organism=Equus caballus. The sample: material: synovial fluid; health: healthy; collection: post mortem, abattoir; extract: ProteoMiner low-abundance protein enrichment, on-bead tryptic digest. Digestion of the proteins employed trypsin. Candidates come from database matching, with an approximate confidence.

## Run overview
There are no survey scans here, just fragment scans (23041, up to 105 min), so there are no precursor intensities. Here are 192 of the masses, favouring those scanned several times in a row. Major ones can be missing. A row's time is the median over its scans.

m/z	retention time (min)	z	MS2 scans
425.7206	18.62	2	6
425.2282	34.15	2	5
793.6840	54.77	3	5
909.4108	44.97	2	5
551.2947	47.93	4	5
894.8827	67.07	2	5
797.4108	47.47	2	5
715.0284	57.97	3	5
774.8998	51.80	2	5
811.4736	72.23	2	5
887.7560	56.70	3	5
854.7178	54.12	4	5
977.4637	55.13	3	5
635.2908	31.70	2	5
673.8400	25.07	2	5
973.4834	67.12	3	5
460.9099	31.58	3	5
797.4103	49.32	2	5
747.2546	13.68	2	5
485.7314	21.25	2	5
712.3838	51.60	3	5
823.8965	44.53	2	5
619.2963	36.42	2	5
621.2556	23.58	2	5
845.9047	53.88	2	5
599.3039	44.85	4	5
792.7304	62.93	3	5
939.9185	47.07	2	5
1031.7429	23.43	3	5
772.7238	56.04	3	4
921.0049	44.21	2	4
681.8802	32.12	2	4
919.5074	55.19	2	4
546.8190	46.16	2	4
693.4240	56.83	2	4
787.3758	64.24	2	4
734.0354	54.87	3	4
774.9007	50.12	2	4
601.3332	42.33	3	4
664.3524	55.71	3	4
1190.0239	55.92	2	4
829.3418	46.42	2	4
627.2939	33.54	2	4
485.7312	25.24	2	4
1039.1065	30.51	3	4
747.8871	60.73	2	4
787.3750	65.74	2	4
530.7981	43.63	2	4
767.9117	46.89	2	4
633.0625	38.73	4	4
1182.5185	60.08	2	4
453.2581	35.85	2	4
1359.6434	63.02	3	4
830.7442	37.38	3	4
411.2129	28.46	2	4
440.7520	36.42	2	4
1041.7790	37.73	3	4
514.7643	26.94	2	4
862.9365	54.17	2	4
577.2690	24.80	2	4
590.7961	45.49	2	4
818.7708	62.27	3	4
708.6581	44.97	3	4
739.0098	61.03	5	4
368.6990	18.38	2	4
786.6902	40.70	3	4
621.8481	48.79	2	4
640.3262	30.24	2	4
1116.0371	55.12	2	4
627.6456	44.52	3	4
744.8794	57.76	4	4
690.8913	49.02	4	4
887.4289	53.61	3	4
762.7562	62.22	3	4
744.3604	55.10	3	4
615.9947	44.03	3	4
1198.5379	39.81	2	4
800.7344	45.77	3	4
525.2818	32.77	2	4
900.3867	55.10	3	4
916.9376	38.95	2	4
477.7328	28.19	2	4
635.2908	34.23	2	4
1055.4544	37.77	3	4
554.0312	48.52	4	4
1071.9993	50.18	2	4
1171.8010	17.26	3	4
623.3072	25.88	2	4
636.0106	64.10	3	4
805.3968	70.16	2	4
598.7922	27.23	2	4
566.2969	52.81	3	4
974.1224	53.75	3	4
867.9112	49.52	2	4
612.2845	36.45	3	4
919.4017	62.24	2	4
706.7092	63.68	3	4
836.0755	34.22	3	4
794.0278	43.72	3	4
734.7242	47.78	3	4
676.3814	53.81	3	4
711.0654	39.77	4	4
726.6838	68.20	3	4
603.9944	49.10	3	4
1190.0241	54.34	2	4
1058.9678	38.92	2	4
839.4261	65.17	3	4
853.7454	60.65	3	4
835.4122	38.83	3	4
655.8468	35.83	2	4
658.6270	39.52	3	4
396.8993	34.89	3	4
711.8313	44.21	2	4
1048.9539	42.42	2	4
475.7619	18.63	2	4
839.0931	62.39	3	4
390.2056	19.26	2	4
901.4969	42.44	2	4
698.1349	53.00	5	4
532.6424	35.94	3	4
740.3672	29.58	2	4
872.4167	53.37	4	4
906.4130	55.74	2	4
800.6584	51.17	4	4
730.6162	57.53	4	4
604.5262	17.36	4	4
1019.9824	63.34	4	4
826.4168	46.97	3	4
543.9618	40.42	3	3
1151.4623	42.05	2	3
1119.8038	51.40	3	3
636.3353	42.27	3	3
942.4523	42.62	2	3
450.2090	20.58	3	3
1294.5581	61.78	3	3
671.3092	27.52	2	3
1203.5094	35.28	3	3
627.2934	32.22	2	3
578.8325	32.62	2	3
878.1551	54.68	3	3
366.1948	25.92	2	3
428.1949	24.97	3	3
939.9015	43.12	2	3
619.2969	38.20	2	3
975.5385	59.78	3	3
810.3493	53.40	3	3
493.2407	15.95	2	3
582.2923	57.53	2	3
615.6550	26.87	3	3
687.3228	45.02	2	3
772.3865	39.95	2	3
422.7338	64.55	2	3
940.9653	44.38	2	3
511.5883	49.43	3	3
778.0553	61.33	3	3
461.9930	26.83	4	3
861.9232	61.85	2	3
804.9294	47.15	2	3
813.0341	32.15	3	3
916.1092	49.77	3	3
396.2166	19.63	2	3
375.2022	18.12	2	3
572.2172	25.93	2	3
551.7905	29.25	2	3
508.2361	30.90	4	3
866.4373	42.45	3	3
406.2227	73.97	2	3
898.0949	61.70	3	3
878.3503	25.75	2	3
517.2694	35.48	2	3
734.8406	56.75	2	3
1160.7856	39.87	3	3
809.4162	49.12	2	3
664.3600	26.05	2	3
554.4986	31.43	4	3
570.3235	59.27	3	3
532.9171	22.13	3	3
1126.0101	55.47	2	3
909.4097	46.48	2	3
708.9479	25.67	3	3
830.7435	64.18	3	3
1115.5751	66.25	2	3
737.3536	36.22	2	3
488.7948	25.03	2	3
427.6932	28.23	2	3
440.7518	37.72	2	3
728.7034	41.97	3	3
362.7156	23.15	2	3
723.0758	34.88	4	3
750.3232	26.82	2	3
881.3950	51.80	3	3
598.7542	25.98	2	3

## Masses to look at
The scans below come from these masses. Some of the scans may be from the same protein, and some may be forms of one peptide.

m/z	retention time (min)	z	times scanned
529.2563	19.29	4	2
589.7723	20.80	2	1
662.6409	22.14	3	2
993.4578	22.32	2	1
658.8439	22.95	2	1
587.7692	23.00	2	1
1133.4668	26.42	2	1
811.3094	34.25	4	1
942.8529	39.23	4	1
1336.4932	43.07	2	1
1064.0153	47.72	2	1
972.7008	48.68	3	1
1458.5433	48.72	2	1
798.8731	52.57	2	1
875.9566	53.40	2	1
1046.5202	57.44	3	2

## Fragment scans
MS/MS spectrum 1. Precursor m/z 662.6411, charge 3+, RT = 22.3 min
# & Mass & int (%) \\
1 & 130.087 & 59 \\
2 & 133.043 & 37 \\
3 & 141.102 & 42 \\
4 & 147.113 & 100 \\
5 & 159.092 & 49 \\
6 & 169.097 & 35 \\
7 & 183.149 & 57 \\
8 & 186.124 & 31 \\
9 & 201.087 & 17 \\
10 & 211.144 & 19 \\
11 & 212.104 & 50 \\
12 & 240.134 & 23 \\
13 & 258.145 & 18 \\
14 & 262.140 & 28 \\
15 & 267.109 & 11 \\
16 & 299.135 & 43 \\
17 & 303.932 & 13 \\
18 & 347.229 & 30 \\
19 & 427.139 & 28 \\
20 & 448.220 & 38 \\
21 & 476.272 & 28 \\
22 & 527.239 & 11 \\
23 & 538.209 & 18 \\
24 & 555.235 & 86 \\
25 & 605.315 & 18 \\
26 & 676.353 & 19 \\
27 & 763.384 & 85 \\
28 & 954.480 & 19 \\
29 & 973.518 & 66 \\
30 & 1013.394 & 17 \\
First choice: KC[Carbamidomethyl]EHPNSC[Carbamidomethyl]PLSAEESIK
P(correct): 0.99
Lower-ranked matches: nothing close
Explained peaks: 147.11 is y1, 347.23 is y3, 476.27 is y4, 605.32 is y5, 676.35 is y6, 763.38 is y7, 973.52 is y9, 555.24 is b4, 1013.39 is b8, 130.09 is y1-NH3, 538.21 is b4-NH3, 527.24 is a4, 183.15 is int. PL-CO, 201.09 is int. AE, 211.14 is int. PL, 212.10 is int. PN, 267.11 is int. EH, 299.14 is int. PNS, 427.14 is int. C[Carbamidomethyl]EH, 133.04 is imm C(cam)

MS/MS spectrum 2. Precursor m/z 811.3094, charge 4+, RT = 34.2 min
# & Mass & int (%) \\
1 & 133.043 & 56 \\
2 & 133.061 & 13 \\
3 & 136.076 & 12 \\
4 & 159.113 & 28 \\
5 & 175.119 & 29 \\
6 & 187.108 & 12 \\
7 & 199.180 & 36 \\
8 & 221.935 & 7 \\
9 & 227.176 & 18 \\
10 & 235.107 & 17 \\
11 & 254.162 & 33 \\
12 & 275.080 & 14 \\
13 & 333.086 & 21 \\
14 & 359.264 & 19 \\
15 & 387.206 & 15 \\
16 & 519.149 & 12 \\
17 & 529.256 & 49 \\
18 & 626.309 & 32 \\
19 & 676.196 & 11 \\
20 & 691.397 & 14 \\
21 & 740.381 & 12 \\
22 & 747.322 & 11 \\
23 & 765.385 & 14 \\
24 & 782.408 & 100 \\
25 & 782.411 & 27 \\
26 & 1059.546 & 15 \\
First choice: LLC[Carbamidomethyl]NGDNDC[Carbamidomethyl]GDFSDEDDC[Carbamidomethyl]ENDPRPPC[Carbamidomethyl]R
P(correct): 0.60
Lower-ranked matches: nothing close
Explained peaks: 175.12 is y1, 529.26 is y4, 782.41 is y6, 227.18 is b2, 387.21 is b3, 765.39 is y6-NH3, 199.18 is a2, 235.11 is int. FS, 254.16 is int. PR, 275.08 is int. C[Carbamidomethyl]N, 333.09 is int. DC[Carbamidomethyl]G, 519.15 is int. DC[Carbamidomethyl]EN, 133.04 is imm C(cam)

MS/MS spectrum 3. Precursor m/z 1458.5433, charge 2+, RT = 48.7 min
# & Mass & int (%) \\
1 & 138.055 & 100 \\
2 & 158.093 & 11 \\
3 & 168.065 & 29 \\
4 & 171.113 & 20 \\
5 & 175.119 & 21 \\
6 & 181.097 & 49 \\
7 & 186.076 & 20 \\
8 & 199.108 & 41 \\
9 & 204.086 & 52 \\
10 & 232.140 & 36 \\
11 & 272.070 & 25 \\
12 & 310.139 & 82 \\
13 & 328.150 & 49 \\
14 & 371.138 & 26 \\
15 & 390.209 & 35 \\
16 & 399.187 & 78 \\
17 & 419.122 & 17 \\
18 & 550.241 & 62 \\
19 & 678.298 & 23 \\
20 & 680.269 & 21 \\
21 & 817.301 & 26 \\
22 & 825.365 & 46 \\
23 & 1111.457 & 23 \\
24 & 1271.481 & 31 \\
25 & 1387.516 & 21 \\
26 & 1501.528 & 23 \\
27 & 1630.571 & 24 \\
First choice: [Gln->pyro-Glu]-QC[Carbamidomethyl]VPTEAC[Carbamidomethyl]EEVEDDC[Carbamidomethyl]GNDFQC[Carbamidomethyl]GTGR
P(correct): 0.99
Lower-ranked matches: nothing close
Explained peaks: 175.12 is y1, 232.14 is y2, 390.21 is y4, 550.24 is y5, 678.30 is y6, 825.37 is y7, 1111.46 is y10, 1271.48 is y11, 1501.53 is y13, 1630.57 is y14, 272.07 is b2, 371.14 is b3, 158.09 is y1-NH3, 680.27 is b6-H2O, 171.11 is int. PT-CO, 181.10 is int. PT-H2O, 199.11 is int. PT, 310.14 is int. PTE-H2O, 328.15 is int. PTE, 399.19 is int. PTEA, 419.12 is int. C[Carbamidomethyl]EE

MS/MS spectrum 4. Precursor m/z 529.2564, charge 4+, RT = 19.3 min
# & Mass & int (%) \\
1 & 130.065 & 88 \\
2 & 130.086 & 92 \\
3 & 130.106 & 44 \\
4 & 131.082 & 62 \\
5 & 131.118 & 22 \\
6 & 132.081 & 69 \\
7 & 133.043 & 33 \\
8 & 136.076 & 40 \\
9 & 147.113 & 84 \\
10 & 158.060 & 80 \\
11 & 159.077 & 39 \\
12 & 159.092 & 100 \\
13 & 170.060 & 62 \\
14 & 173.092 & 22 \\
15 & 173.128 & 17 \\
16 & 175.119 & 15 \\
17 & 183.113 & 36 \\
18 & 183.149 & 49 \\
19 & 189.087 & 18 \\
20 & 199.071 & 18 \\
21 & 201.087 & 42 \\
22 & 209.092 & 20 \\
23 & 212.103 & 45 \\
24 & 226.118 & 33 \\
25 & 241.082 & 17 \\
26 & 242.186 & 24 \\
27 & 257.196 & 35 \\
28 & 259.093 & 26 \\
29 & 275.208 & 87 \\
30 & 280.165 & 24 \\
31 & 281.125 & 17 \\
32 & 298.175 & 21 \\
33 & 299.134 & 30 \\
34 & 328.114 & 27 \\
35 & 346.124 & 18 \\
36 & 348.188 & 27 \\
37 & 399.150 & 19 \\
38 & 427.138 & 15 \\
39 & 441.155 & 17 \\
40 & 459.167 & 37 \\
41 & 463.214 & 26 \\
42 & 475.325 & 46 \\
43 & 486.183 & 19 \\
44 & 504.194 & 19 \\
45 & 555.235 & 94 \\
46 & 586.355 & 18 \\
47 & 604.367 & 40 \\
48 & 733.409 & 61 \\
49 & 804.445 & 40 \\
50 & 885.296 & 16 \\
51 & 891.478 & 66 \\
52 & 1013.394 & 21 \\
Against scan 1, this peptide measures about 128.10 Da heavier. The peaks in common include that scan's b4, b8 and y1. Moved by the same mass: scan 1's y3 to 475.33 (y4 here), y4 to 604.37 (y5 here), y5 to 733.41 (y6 here), y6 to 804.45 (y7 here), y7 to 891.48 (y8 here).
First choice: KC[Carbamidomethyl]EHPNSC[Carbamidomethyl]PLSAEESIKK
P(correct): 0.99
Lower-ranked matches: nothing close
Explained peaks: 147.11 is y1, 275.21 is y2, 475.33 is y4, 604.37 is y5, 733.41 is y6, 804.45 is y7, 891.48 is y8, 555.24 is b4, 1013.39 is b8, 130.09 is y1-NH3, 257.20 is y2-H2O, 586.36 is y5-H2O, 280.17 is int. PLS-H2O, 281.13 is int. PNS-H2O, 298.18 is int. PLS, 299.13 is int. PNS, 328.11 is int. EES-H2O, 346.12 is int. EES, 427.14 is int. C[Carbamidomethyl]EH, 459.17 is int. PNSC[Carbamidomethyl], 133.04 is imm C(cam)

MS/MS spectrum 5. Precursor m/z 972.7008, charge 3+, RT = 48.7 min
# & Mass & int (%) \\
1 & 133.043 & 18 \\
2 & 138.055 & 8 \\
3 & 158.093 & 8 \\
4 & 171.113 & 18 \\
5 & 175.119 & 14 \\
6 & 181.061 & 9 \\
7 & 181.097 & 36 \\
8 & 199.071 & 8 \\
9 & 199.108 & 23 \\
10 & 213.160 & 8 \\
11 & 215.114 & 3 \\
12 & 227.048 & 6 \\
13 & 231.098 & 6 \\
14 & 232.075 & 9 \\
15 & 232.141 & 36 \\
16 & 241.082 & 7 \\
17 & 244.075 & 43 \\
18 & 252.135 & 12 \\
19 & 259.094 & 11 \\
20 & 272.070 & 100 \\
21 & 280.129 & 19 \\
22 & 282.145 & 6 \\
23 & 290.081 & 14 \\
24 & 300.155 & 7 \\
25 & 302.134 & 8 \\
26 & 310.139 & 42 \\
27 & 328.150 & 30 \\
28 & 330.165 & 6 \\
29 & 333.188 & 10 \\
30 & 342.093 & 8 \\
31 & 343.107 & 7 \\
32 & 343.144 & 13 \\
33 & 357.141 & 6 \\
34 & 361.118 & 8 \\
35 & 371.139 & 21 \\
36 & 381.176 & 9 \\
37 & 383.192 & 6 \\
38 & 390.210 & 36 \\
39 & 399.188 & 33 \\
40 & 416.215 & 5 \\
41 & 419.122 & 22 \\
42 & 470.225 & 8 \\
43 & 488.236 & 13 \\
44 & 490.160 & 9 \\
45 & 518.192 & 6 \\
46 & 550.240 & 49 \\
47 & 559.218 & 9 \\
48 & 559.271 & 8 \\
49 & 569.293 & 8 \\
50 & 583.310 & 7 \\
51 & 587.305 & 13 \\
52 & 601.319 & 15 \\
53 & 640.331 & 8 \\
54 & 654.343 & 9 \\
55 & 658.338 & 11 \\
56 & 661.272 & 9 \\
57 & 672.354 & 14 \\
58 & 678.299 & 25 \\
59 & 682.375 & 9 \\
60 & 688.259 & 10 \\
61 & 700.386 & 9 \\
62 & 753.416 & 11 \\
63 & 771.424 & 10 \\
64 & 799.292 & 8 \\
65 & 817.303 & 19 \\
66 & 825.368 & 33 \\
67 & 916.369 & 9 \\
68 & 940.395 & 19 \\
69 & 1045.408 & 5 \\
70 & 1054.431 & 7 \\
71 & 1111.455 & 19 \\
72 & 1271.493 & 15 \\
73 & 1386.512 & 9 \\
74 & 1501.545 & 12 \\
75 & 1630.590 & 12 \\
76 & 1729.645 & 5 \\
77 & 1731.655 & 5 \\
The same neutral mass as scan 3, in a different charge state and at about the same time. Recurring here: scan 3's y4, y5, y6, y7, y10, y11, y13 and y14.
First choice: [Gln->pyro-Glu]-QC[Carbamidomethyl]VPTEAC[Carbamidomethyl]EEVEDDC[Carbamidomethyl]GNDFQC[Carbamidomethyl]GTGR
P(correct): 0.99
Lower-ranked matches: nothing close
Explained peaks: 175.12 is y1, 232.14 is y2, 333.19 is y3, 390.21 is y4, 550.24 is y5, 678.30 is y6, 825.37 is y7, 940.40 is y8, 1054.43 is y9, 1111.46 is y10, 1271.49 is y11, 1386.51 is y12, 1501.55 is y13, 1630.59 is y14, 1729.65 is y15, 272.07 is b2, 371.14 is b3, 158.09 is y1-NH3, 215.11 is y2-NH3, 661.27 is y6-NH3, 244.08 is a2, 343.14 is a3, 171.11 is int. PT-CO, 181.10 is int. PT-H2O, 199.11 is int. PT, 231.10 is int. TE, 232.08 is int. AC[Carbamidomethyl], 241.08 is int. EE-H2O, 259.09 is int. EE, 290.08 is int. C[Carbamidomethyl]E, 302.13 is int. TEA, 310.14 is int. PTE-H2O, 328.15 is int. PTE, 343.11 is int. EAC[Carbamidomethyl]-H2O, 361.12 is int. EAC[Carbamidomethyl], 399.19 is int. PTEA, 419.12 is int. C[Carbamidomethyl]EE, 490.16 is int. EAC[Carbamidomethyl]E, 518.19 is int. C[Carbamidomethyl]EEV, 559.22 is int. PTEAC[Carbamidomethyl], 688.26 is int. PTEAC[Carbamidomethyl]E, 133.04 is imm C(cam)

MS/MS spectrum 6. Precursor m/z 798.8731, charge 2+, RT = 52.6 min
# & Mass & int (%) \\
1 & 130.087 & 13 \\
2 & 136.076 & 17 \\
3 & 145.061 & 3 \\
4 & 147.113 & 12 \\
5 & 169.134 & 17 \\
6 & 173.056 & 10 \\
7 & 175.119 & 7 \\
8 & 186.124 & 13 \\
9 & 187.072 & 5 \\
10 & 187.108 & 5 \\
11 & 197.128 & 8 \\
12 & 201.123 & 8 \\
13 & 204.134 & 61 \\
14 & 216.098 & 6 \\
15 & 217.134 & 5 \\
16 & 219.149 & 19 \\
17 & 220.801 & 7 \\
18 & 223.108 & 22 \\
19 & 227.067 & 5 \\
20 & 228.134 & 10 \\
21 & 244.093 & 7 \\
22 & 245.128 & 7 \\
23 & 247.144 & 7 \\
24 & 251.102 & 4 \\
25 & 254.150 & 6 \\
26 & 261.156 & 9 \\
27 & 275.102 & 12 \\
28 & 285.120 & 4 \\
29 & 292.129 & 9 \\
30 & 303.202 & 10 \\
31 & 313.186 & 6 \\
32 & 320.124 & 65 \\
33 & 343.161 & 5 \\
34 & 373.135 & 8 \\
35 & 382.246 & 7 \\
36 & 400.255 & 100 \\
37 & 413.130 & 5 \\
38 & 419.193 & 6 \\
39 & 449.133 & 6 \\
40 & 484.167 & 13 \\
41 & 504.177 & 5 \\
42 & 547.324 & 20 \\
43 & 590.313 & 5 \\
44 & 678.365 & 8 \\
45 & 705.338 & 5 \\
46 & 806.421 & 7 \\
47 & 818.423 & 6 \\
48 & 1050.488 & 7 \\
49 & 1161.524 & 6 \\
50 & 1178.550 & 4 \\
First choice: DGFVQDEGAMFPVGK
P(correct): 0.99
Lower-ranked matches: nothing close
Explained peaks: 147.11 is y1, 204.13 is y2, 303.20 is y3, 400.26 is y4, 547.32 is y5, 678.37 is y6, 806.42 is y8, 1050.49 is y10, 1178.55 is y11, 173.06 is b2, 320.12 is b3, 419.19 is b4, 130.09 is y1-NH3, 186.12 is y2-H2O, 187.11 is y2-NH3, 382.25 is y4-H2O, 1161.52 is y11-NH3, 145.06 is a2, 292.13 is a3, 169.13 is int. PV-CO, 187.07 is int. EG, 197.13 is int. PV, 216.10 is int. QD-CO, 217.13 is int. FP-CO, 219.15 is int. FV-CO, 228.13 is int. VQ, 244.09 is int. QD, 245.13 is int. FP, 247.14 is int. FV, 254.15 is int. PVG, 343.16 is int. VQD, 373.14 is int. QDE

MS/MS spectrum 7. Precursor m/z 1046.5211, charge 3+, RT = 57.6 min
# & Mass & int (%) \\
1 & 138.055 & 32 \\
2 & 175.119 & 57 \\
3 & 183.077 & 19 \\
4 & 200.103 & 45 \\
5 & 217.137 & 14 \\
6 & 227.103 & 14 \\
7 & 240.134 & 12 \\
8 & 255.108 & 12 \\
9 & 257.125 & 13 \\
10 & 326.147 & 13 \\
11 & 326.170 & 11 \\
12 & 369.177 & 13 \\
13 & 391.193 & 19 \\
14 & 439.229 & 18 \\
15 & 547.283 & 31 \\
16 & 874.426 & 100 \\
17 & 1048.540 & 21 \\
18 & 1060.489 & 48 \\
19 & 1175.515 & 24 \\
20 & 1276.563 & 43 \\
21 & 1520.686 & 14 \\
First choice: AQGSLPEVSNHASILIMLTDGEPTEGVTDR
P(correct): 0.90
Lower-ranked matches: nothing close
Explained peaks: 175.12 is y1, 391.19 is y3, 547.28 is y5, 874.43 is y8, 1060.49 is y10, 1175.52 is y11, 1276.56 is y12, 1520.69 is y14, 200.10 is b2, 257.13 is b3, 183.08 is b2-NH3, 326.15 is b4-H2O, 439.23 is b5-H2O, 227.10 is int. PE, 326.17 is int. PEV

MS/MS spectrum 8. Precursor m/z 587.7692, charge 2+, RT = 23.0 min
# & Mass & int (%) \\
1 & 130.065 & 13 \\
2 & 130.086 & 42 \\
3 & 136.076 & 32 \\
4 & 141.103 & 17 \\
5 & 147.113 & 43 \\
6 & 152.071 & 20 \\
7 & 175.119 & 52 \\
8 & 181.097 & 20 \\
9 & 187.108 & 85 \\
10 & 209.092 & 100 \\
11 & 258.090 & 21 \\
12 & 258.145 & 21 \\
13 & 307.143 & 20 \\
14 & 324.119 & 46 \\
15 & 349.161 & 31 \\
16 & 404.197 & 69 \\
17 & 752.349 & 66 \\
First choice: [Gln->pyro-Glu]-QPDVPNHPC[Carbamidomethyl]K
P(correct): 0.99
Lower-ranked matches: nothing close
Explained peaks: 147.11 is y1, 307.14 is y2, 404.20 is y3, 752.35 is y6, 209.09 is b2, 324.12 is b3, 130.09 is y1-NH3, 181.10 is a2, 258.09 is int. PC[Carbamidomethyl], 349.16 is int. PNH

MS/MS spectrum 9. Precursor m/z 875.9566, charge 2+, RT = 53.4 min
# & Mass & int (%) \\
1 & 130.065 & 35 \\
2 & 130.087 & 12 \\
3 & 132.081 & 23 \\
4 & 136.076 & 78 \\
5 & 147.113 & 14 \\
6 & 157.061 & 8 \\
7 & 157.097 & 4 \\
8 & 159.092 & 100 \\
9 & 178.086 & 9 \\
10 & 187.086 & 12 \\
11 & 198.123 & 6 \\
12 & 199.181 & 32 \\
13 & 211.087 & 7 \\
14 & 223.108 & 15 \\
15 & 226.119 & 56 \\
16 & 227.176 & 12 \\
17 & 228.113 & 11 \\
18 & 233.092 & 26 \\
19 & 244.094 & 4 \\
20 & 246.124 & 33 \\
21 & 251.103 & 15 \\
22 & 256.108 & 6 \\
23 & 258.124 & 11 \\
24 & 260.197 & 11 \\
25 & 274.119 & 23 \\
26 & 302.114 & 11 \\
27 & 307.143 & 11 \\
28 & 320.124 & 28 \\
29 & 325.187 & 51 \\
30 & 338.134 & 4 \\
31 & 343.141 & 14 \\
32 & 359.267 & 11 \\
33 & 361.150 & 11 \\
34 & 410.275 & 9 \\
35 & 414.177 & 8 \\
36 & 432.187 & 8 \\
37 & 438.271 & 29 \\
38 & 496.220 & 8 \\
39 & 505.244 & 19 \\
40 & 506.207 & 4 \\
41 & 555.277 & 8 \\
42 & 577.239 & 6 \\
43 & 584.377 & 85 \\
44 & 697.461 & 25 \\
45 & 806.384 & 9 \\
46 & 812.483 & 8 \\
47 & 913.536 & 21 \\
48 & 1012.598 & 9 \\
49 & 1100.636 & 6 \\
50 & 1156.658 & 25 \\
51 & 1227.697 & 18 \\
First choice: YSSWAGSVTDLPQVIK
P(correct): 0.99
Lower-ranked matches: nothing close
Explained peaks: 147.11 is y1, 260.20 is y2, 359.27 is y3, 584.38 is y5, 697.46 is y6, 812.48 is y7, 913.54 is y8, 1012.60 is y9, 1156.66 is y11, 1227.70 is y12, 251.10 is b2, 338.13 is b3, 130.09 is y1-NH3, 233.09 is b2-H2O, 320.12 is b3-H2O, 506.21 is b4-H2O, 577.24 is b5-H2O, 223.11 is a2, 198.12 is int. PQ-CO, 226.12 is int. PQ, 246.12 is int. SW-CO, 256.11 is int. SW-H2O, 258.12 is int. WA, 274.12 is int. SW, 325.19 is int. PQV, 343.14 is int. SSW-H2O, 361.15 is int. SSW, 432.19 is int. SSWA, 438.27 is int. LPQV, 136.08 is imm Y, 159.09 is imm W

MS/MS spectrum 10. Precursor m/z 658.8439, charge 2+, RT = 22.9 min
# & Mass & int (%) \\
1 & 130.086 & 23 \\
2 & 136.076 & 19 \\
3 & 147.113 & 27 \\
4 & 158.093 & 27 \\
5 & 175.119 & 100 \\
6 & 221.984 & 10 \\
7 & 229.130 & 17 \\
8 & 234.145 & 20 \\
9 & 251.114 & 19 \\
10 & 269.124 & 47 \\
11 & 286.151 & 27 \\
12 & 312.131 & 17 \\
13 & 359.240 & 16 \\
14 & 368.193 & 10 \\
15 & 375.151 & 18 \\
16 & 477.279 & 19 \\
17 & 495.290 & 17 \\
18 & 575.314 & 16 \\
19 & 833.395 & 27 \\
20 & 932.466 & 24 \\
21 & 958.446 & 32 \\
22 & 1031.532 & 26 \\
First choice: ERVVEESELAR
P(correct): 0.99
Lower-ranked matches: nothing close
Explained peaks: 175.12 is y1, 359.24 is y3, 575.31 is y5, 833.40 is y7, 932.47 is y8, 1031.53 is y9, 286.15 is b2, 958.45 is b8, 158.09 is y1-NH3, 229.13 is y2-NH3, 269.12 is b2-NH3, 368.19 is b3-NH3

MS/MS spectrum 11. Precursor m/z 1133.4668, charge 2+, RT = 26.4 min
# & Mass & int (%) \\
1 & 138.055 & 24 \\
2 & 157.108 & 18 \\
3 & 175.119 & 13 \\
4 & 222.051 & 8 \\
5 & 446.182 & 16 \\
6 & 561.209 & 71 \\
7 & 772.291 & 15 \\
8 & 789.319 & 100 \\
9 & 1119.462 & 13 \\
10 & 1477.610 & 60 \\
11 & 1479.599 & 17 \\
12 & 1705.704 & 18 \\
First choice: RC[Carbamidomethyl]EDLDGVIC[Carbamidomethyl]GGHGTC[Carbamidomethyl]SC[Carbamidomethyl]GR
P(correct): 0.60
Lower-ranked matches: nothing close
Explained peaks: 175.12 is y1, 1477.61 is y14, 446.18 is b3, 561.21 is b4, 789.32 is b6, 157.11 is y1-H2O, 772.29 is b6-NH3

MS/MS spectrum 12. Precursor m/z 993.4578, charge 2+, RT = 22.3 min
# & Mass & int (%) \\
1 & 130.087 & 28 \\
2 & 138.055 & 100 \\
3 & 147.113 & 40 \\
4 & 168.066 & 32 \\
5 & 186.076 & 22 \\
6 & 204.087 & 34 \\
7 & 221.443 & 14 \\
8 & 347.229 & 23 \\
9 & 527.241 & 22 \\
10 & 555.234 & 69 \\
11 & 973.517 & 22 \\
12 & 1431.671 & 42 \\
The same neutral mass as scan 1, at another charge and at about the same time. The peaks in common include that scan's b4, y1, y3 and y9.
First choice: KC[Carbamidomethyl]EHPNSC[Carbamidomethyl]PLSAEESIK
P(correct): 0.90
Lower-ranked matches: nothing close
Explained peaks: 147.11 is y1, 347.23 is y3, 973.52 is y9, 1431.67 is y13, 555.23 is b4, 130.09 is y1-NH3, 527.24 is a4

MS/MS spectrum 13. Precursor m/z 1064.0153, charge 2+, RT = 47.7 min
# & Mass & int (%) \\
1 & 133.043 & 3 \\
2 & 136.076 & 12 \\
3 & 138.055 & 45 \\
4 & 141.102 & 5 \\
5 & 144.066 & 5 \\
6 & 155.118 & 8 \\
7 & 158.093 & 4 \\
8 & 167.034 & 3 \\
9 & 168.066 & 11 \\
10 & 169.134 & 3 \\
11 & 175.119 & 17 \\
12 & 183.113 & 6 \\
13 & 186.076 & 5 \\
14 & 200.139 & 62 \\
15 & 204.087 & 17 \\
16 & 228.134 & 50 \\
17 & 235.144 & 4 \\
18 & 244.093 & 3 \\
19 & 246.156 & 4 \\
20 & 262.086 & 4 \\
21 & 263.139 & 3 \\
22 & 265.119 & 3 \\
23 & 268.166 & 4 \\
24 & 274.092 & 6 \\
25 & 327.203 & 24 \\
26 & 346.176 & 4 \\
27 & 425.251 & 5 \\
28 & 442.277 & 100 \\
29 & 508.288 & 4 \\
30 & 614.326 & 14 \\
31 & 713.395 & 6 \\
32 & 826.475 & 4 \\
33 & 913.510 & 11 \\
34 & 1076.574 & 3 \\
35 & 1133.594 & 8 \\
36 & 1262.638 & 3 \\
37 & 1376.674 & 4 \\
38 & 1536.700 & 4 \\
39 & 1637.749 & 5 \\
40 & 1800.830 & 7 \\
First choice: NIVYTC[Carbamidomethyl]NEGYSLVGDPVAR
P(correct): 0.99
Lower-ranked matches: nothing close
Explained peaks: 175.12 is y1, 246.16 is y2, 442.28 is y4, 614.33 is y6, 713.40 is y7, 826.48 is y8, 913.51 is y9, 1076.57 is y10, 1133.59 is y11, 1262.64 is y12, 1376.67 is y13, 1536.70 is y14, 1637.75 is y15, 1800.83 is y16, 228.13 is b2, 327.20 is b3, 158.09 is y1-NH3, 425.25 is y4-NH3, 200.14 is a2, 235.14 is int. VY-CO, 244.09 is int. NE, 262.09 is int. TC[Carbamidomethyl], 263.14 is int. VY, 265.12 is int. YT, 268.17 is int. PVA, 133.04 is imm C(cam), 136.08 is imm Y

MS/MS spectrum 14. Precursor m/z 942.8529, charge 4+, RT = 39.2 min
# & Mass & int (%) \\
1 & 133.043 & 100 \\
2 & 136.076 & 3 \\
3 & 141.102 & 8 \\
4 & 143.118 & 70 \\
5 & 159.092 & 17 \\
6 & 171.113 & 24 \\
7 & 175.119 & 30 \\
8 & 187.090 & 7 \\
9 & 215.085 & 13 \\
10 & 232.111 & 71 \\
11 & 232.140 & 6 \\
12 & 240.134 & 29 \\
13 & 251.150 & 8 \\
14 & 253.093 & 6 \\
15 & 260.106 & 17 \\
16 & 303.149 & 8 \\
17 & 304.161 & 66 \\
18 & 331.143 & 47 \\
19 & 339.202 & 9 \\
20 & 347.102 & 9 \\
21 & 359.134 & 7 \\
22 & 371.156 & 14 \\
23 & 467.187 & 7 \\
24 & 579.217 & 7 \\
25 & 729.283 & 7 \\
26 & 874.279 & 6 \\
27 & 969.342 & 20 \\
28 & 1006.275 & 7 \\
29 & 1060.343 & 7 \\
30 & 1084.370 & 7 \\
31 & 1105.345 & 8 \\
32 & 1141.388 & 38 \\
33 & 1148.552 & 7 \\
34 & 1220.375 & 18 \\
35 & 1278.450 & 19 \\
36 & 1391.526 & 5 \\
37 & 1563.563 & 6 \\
First choice: GIC[Carbamidomethyl]VC[Carbamidomethyl]GEC[Carbamidomethyl]SC[Carbamidomethyl]HDVDPTGDWGDIHGDTC[Carbamidomethyl]EC[Carbamidomethyl]DER
P(correct): 0.90
Lower-ranked matches: nothing close
Explained peaks: 175.12 is y1, 304.16 is y2, 579.22 is y4, 969.34 is y7, 1084.37 is y8, 1141.39 is y9, 1278.45 is y10, 1391.53 is y11, 1563.56 is y13, 171.11 is b2, 331.14 is b3, 143.12 is a2, 303.15 is a3, 232.11 is int. C[Carbamidomethyl]V-CO, 251.15 is int. IH, 253.09 is int. HD, 260.11 is int. C[Carbamidomethyl]V, 347.10 is int. C[Carbamidomethyl]GE, 359.13 is int. GDW, 371.16 is int. DPTG, 467.19 is int. HDVD, 133.04 is imm C(cam), 159.09 is imm W

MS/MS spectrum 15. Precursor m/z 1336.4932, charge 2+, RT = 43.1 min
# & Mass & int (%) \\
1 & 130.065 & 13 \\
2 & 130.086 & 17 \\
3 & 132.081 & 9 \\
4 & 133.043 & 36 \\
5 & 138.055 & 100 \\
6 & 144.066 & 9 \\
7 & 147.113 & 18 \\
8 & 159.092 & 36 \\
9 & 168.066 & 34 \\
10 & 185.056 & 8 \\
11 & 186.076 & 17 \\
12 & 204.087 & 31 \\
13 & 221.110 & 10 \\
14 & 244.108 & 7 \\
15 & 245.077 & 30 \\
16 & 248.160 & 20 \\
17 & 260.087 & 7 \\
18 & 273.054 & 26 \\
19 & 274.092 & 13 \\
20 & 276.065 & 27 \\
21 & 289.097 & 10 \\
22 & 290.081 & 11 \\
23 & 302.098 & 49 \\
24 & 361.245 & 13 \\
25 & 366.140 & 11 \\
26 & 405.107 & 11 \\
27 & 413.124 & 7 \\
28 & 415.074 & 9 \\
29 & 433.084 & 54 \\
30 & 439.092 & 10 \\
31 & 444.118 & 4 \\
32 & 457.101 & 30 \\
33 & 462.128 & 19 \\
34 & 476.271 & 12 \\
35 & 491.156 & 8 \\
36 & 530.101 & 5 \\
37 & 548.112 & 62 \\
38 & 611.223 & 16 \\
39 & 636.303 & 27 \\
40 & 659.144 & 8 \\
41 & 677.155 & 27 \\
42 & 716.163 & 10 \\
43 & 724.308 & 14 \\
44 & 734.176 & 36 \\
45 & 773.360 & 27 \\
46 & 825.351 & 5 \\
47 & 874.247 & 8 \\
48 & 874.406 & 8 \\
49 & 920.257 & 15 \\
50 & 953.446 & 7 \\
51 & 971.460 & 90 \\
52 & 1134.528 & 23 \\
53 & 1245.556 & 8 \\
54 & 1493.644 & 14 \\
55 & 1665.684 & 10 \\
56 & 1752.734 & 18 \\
First choice: C[Pyro-carbamidomethyl]EC[Carbamidomethyl]DEGWSGDAC[Carbamidomethyl]QYPTHC[Carbamidomethyl]DLTK
P(correct): 0.75
Lower-ranked matches: nothing close
Explained peaks: 147.11 is y1, 248.16 is y2, 361.25 is y3, 476.27 is y4, 636.30 is y5, 773.36 is y6, 874.41 is y7, 971.46 is y8, 1134.53 is y9, 1493.64 is y12, 1752.73 is y15, 273.05 is b2, 433.08 is b3, 548.11 is b4, 677.16 is b5, 734.18 is b6, 920.26 is b7, 130.09 is y1-NH3, 953.45 is y8-H2O, 1245.56 is y10-NH3, 415.07 is b3-H2O, 530.10 is b4-H2O, 659.14 is b5-H2O, 716.16 is b6-H2O, 244.11 is int. GW, 245.08 is int. DE, 260.09 is int. SGD, 276.07 is int. C[Carbamidomethyl]D, 289.10 is int. C[Carbamidomethyl]Q, 290.08 is int. EC[Carbamidomethyl], 302.10 is int. DEG, 405.11 is int. EC[Carbamidomethyl]D, 413.12 is int. HC[Carbamidomethyl]D, 462.13 is int. C[Carbamidomethyl]DEG, 611.22 is int. PTHC[Carbamidomethyl]D, 724.31 is int. PTHC[Carbamidomethyl]DL, 133.04 is imm C(cam), 159.09 is imm W

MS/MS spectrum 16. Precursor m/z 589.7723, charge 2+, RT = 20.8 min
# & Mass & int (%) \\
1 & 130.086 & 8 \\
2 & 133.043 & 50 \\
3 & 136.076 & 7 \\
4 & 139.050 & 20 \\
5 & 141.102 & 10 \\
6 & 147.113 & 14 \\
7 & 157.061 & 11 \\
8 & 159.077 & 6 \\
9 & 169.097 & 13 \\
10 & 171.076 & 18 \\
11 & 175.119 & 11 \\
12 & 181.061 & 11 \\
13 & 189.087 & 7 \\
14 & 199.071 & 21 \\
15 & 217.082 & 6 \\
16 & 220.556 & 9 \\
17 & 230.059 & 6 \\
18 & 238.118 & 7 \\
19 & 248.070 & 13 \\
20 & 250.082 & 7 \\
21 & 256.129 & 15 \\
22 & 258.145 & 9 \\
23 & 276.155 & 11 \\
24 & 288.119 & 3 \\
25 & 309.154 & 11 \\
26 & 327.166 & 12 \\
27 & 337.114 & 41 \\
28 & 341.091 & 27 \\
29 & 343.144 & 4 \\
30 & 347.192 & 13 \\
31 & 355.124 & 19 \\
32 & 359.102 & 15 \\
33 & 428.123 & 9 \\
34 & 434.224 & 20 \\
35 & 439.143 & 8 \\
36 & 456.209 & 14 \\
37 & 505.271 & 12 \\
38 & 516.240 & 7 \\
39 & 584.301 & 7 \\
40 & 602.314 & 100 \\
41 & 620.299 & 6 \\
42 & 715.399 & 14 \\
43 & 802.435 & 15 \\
First choice: ESC[Carbamidomethyl]SLPASAEK
P(correct): 0.99
Lower-ranked matches: nothing close
Explained peaks: 147.11 is y1, 276.16 is y2, 347.19 is y3, 434.22 is y4, 602.31 is y6, 715.40 is y7, 802.44 is y8, 217.08 is b2, 130.09 is y1-NH3, 258.15 is y2-H2O, 584.30 is y6-H2O, 516.24 is y10-H2O(2+), 199.07 is b2-H2O, 359.10 is b3-H2O, 189.09 is a2, 141.10 is int. PA-CO, 159.08 is int. AS, 169.10 is int. PA, 230.06 is int. SC[Carbamidomethyl]-H2O, 238.12 is int. PAS-H2O, 248.07 is int. SC[Carbamidomethyl], 256.13 is int. PAS, 288.12 is int. SAE, 327.17 is int. PASA, 456.21 is int. PASAE, 133.04 is imm C(cam)

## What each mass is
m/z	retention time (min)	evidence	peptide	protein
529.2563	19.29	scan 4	KC[Carbamidomethyl]EHPNSC[Carbamidomethyl]PLSAEESIKK	ITGBL1
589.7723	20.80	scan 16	ESC[Carbamidomethyl]SLPASAEK	Complement component C7 (A0A9L0TLN0)
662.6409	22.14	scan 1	KC[Carbamidomethyl]EHPNSC[Carbamidomethyl]PLSAEESIK	ITGBL1
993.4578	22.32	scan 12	KC[Carbamidomethyl]EHPNSC[Carbamidomethyl]PLSAEESIK	ITGBL1
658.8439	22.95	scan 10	ERVVEESELAR	C9
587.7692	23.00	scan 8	[Gln->pyro-Glu]-QPDVPNHPC[Carbamidomethyl]K	LRP1
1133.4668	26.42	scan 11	RC[Carbamidomethyl]EDLDGVIC[Carbamidomethyl]GGHGTC[Carbamidomethyl]SC[Carbamidomethyl]GR (uncertain)	ITGBL1, if the peptide is right
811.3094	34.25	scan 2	LLC[Carbamidomethyl]NGDNDC[Carbamidomethyl]GDFSDEDDC[Carbamidomethyl]ENDPRPPC[Carbamidomethyl]R (uncertain)	C9, if the peptide is right
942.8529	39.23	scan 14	GIC[Carbamidomethyl]VC[Carbamidomethyl]GEC[Carbamidomethyl]SC[Carbamidomethyl]HDVDPTGDWGDIHGDTC[Carbamidomethyl]EC[Carbamidomethyl]DER	ITGBL1
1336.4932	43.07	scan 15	C[Pyro-carbamidomethyl]EC[Carbamidomethyl]DEGWSGDAC[Carbamidomethyl]QYPTHC[Carbamidomethyl]DLTK (uncertain)	ITGBL1, if the peptide is right
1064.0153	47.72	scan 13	NIVYTC[Carbamidomethyl]NEGYSLVGDPVAR	Complement component C7 (A0A9L0TLN0)
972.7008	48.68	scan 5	[Gln->pyro-Glu]-QC[Carbamidomethyl]VPTEAC[Carbamidomethyl]EEVEDDC[Carbamidomethyl]GNDFQC[Carbamidomethyl]GTGR	C9
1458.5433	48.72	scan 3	[Gln->pyro-Glu]-QC[Carbamidomethyl]VPTEAC[Carbamidomethyl]EEVEDDC[Carbamidomethyl]GNDFQC[Carbamidomethyl]GTGR	C9
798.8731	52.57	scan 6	DGFVQDEGAMFPVGK	Complement component C7 (A0A9L0TLN0)
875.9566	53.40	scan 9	YSSWAGSVTDLPQVIK	Complement component C7 (A0A9L0TLN0)
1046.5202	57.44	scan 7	AQGSLPEVSNHASILIMLTDGEPTEGVTDR	ITIH1

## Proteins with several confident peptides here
- Scans 1, 4, 12 and 14: 3 peptides of Integrin beta-like protein 1 (ITGBL1, A0A9L0SZM1). These scans cover residues 243-274 and 309-326 of its 494 residues. Scans 11 and 15 may belong here too.
- Scans 3, 5 and 10: 2 peptides of Complement component C9 (C9, P48770). These scans cover residues 87-111 and 144-154 of its 547 residues. Scan 2 may belong here too.
- Scans 6, 9, 13 and 16: 4 peptides of Complement component C7 (C7, A0A9L0TLN0). These scans cover residues 616-631, 792-825 and 974-984 of its 1056 residues.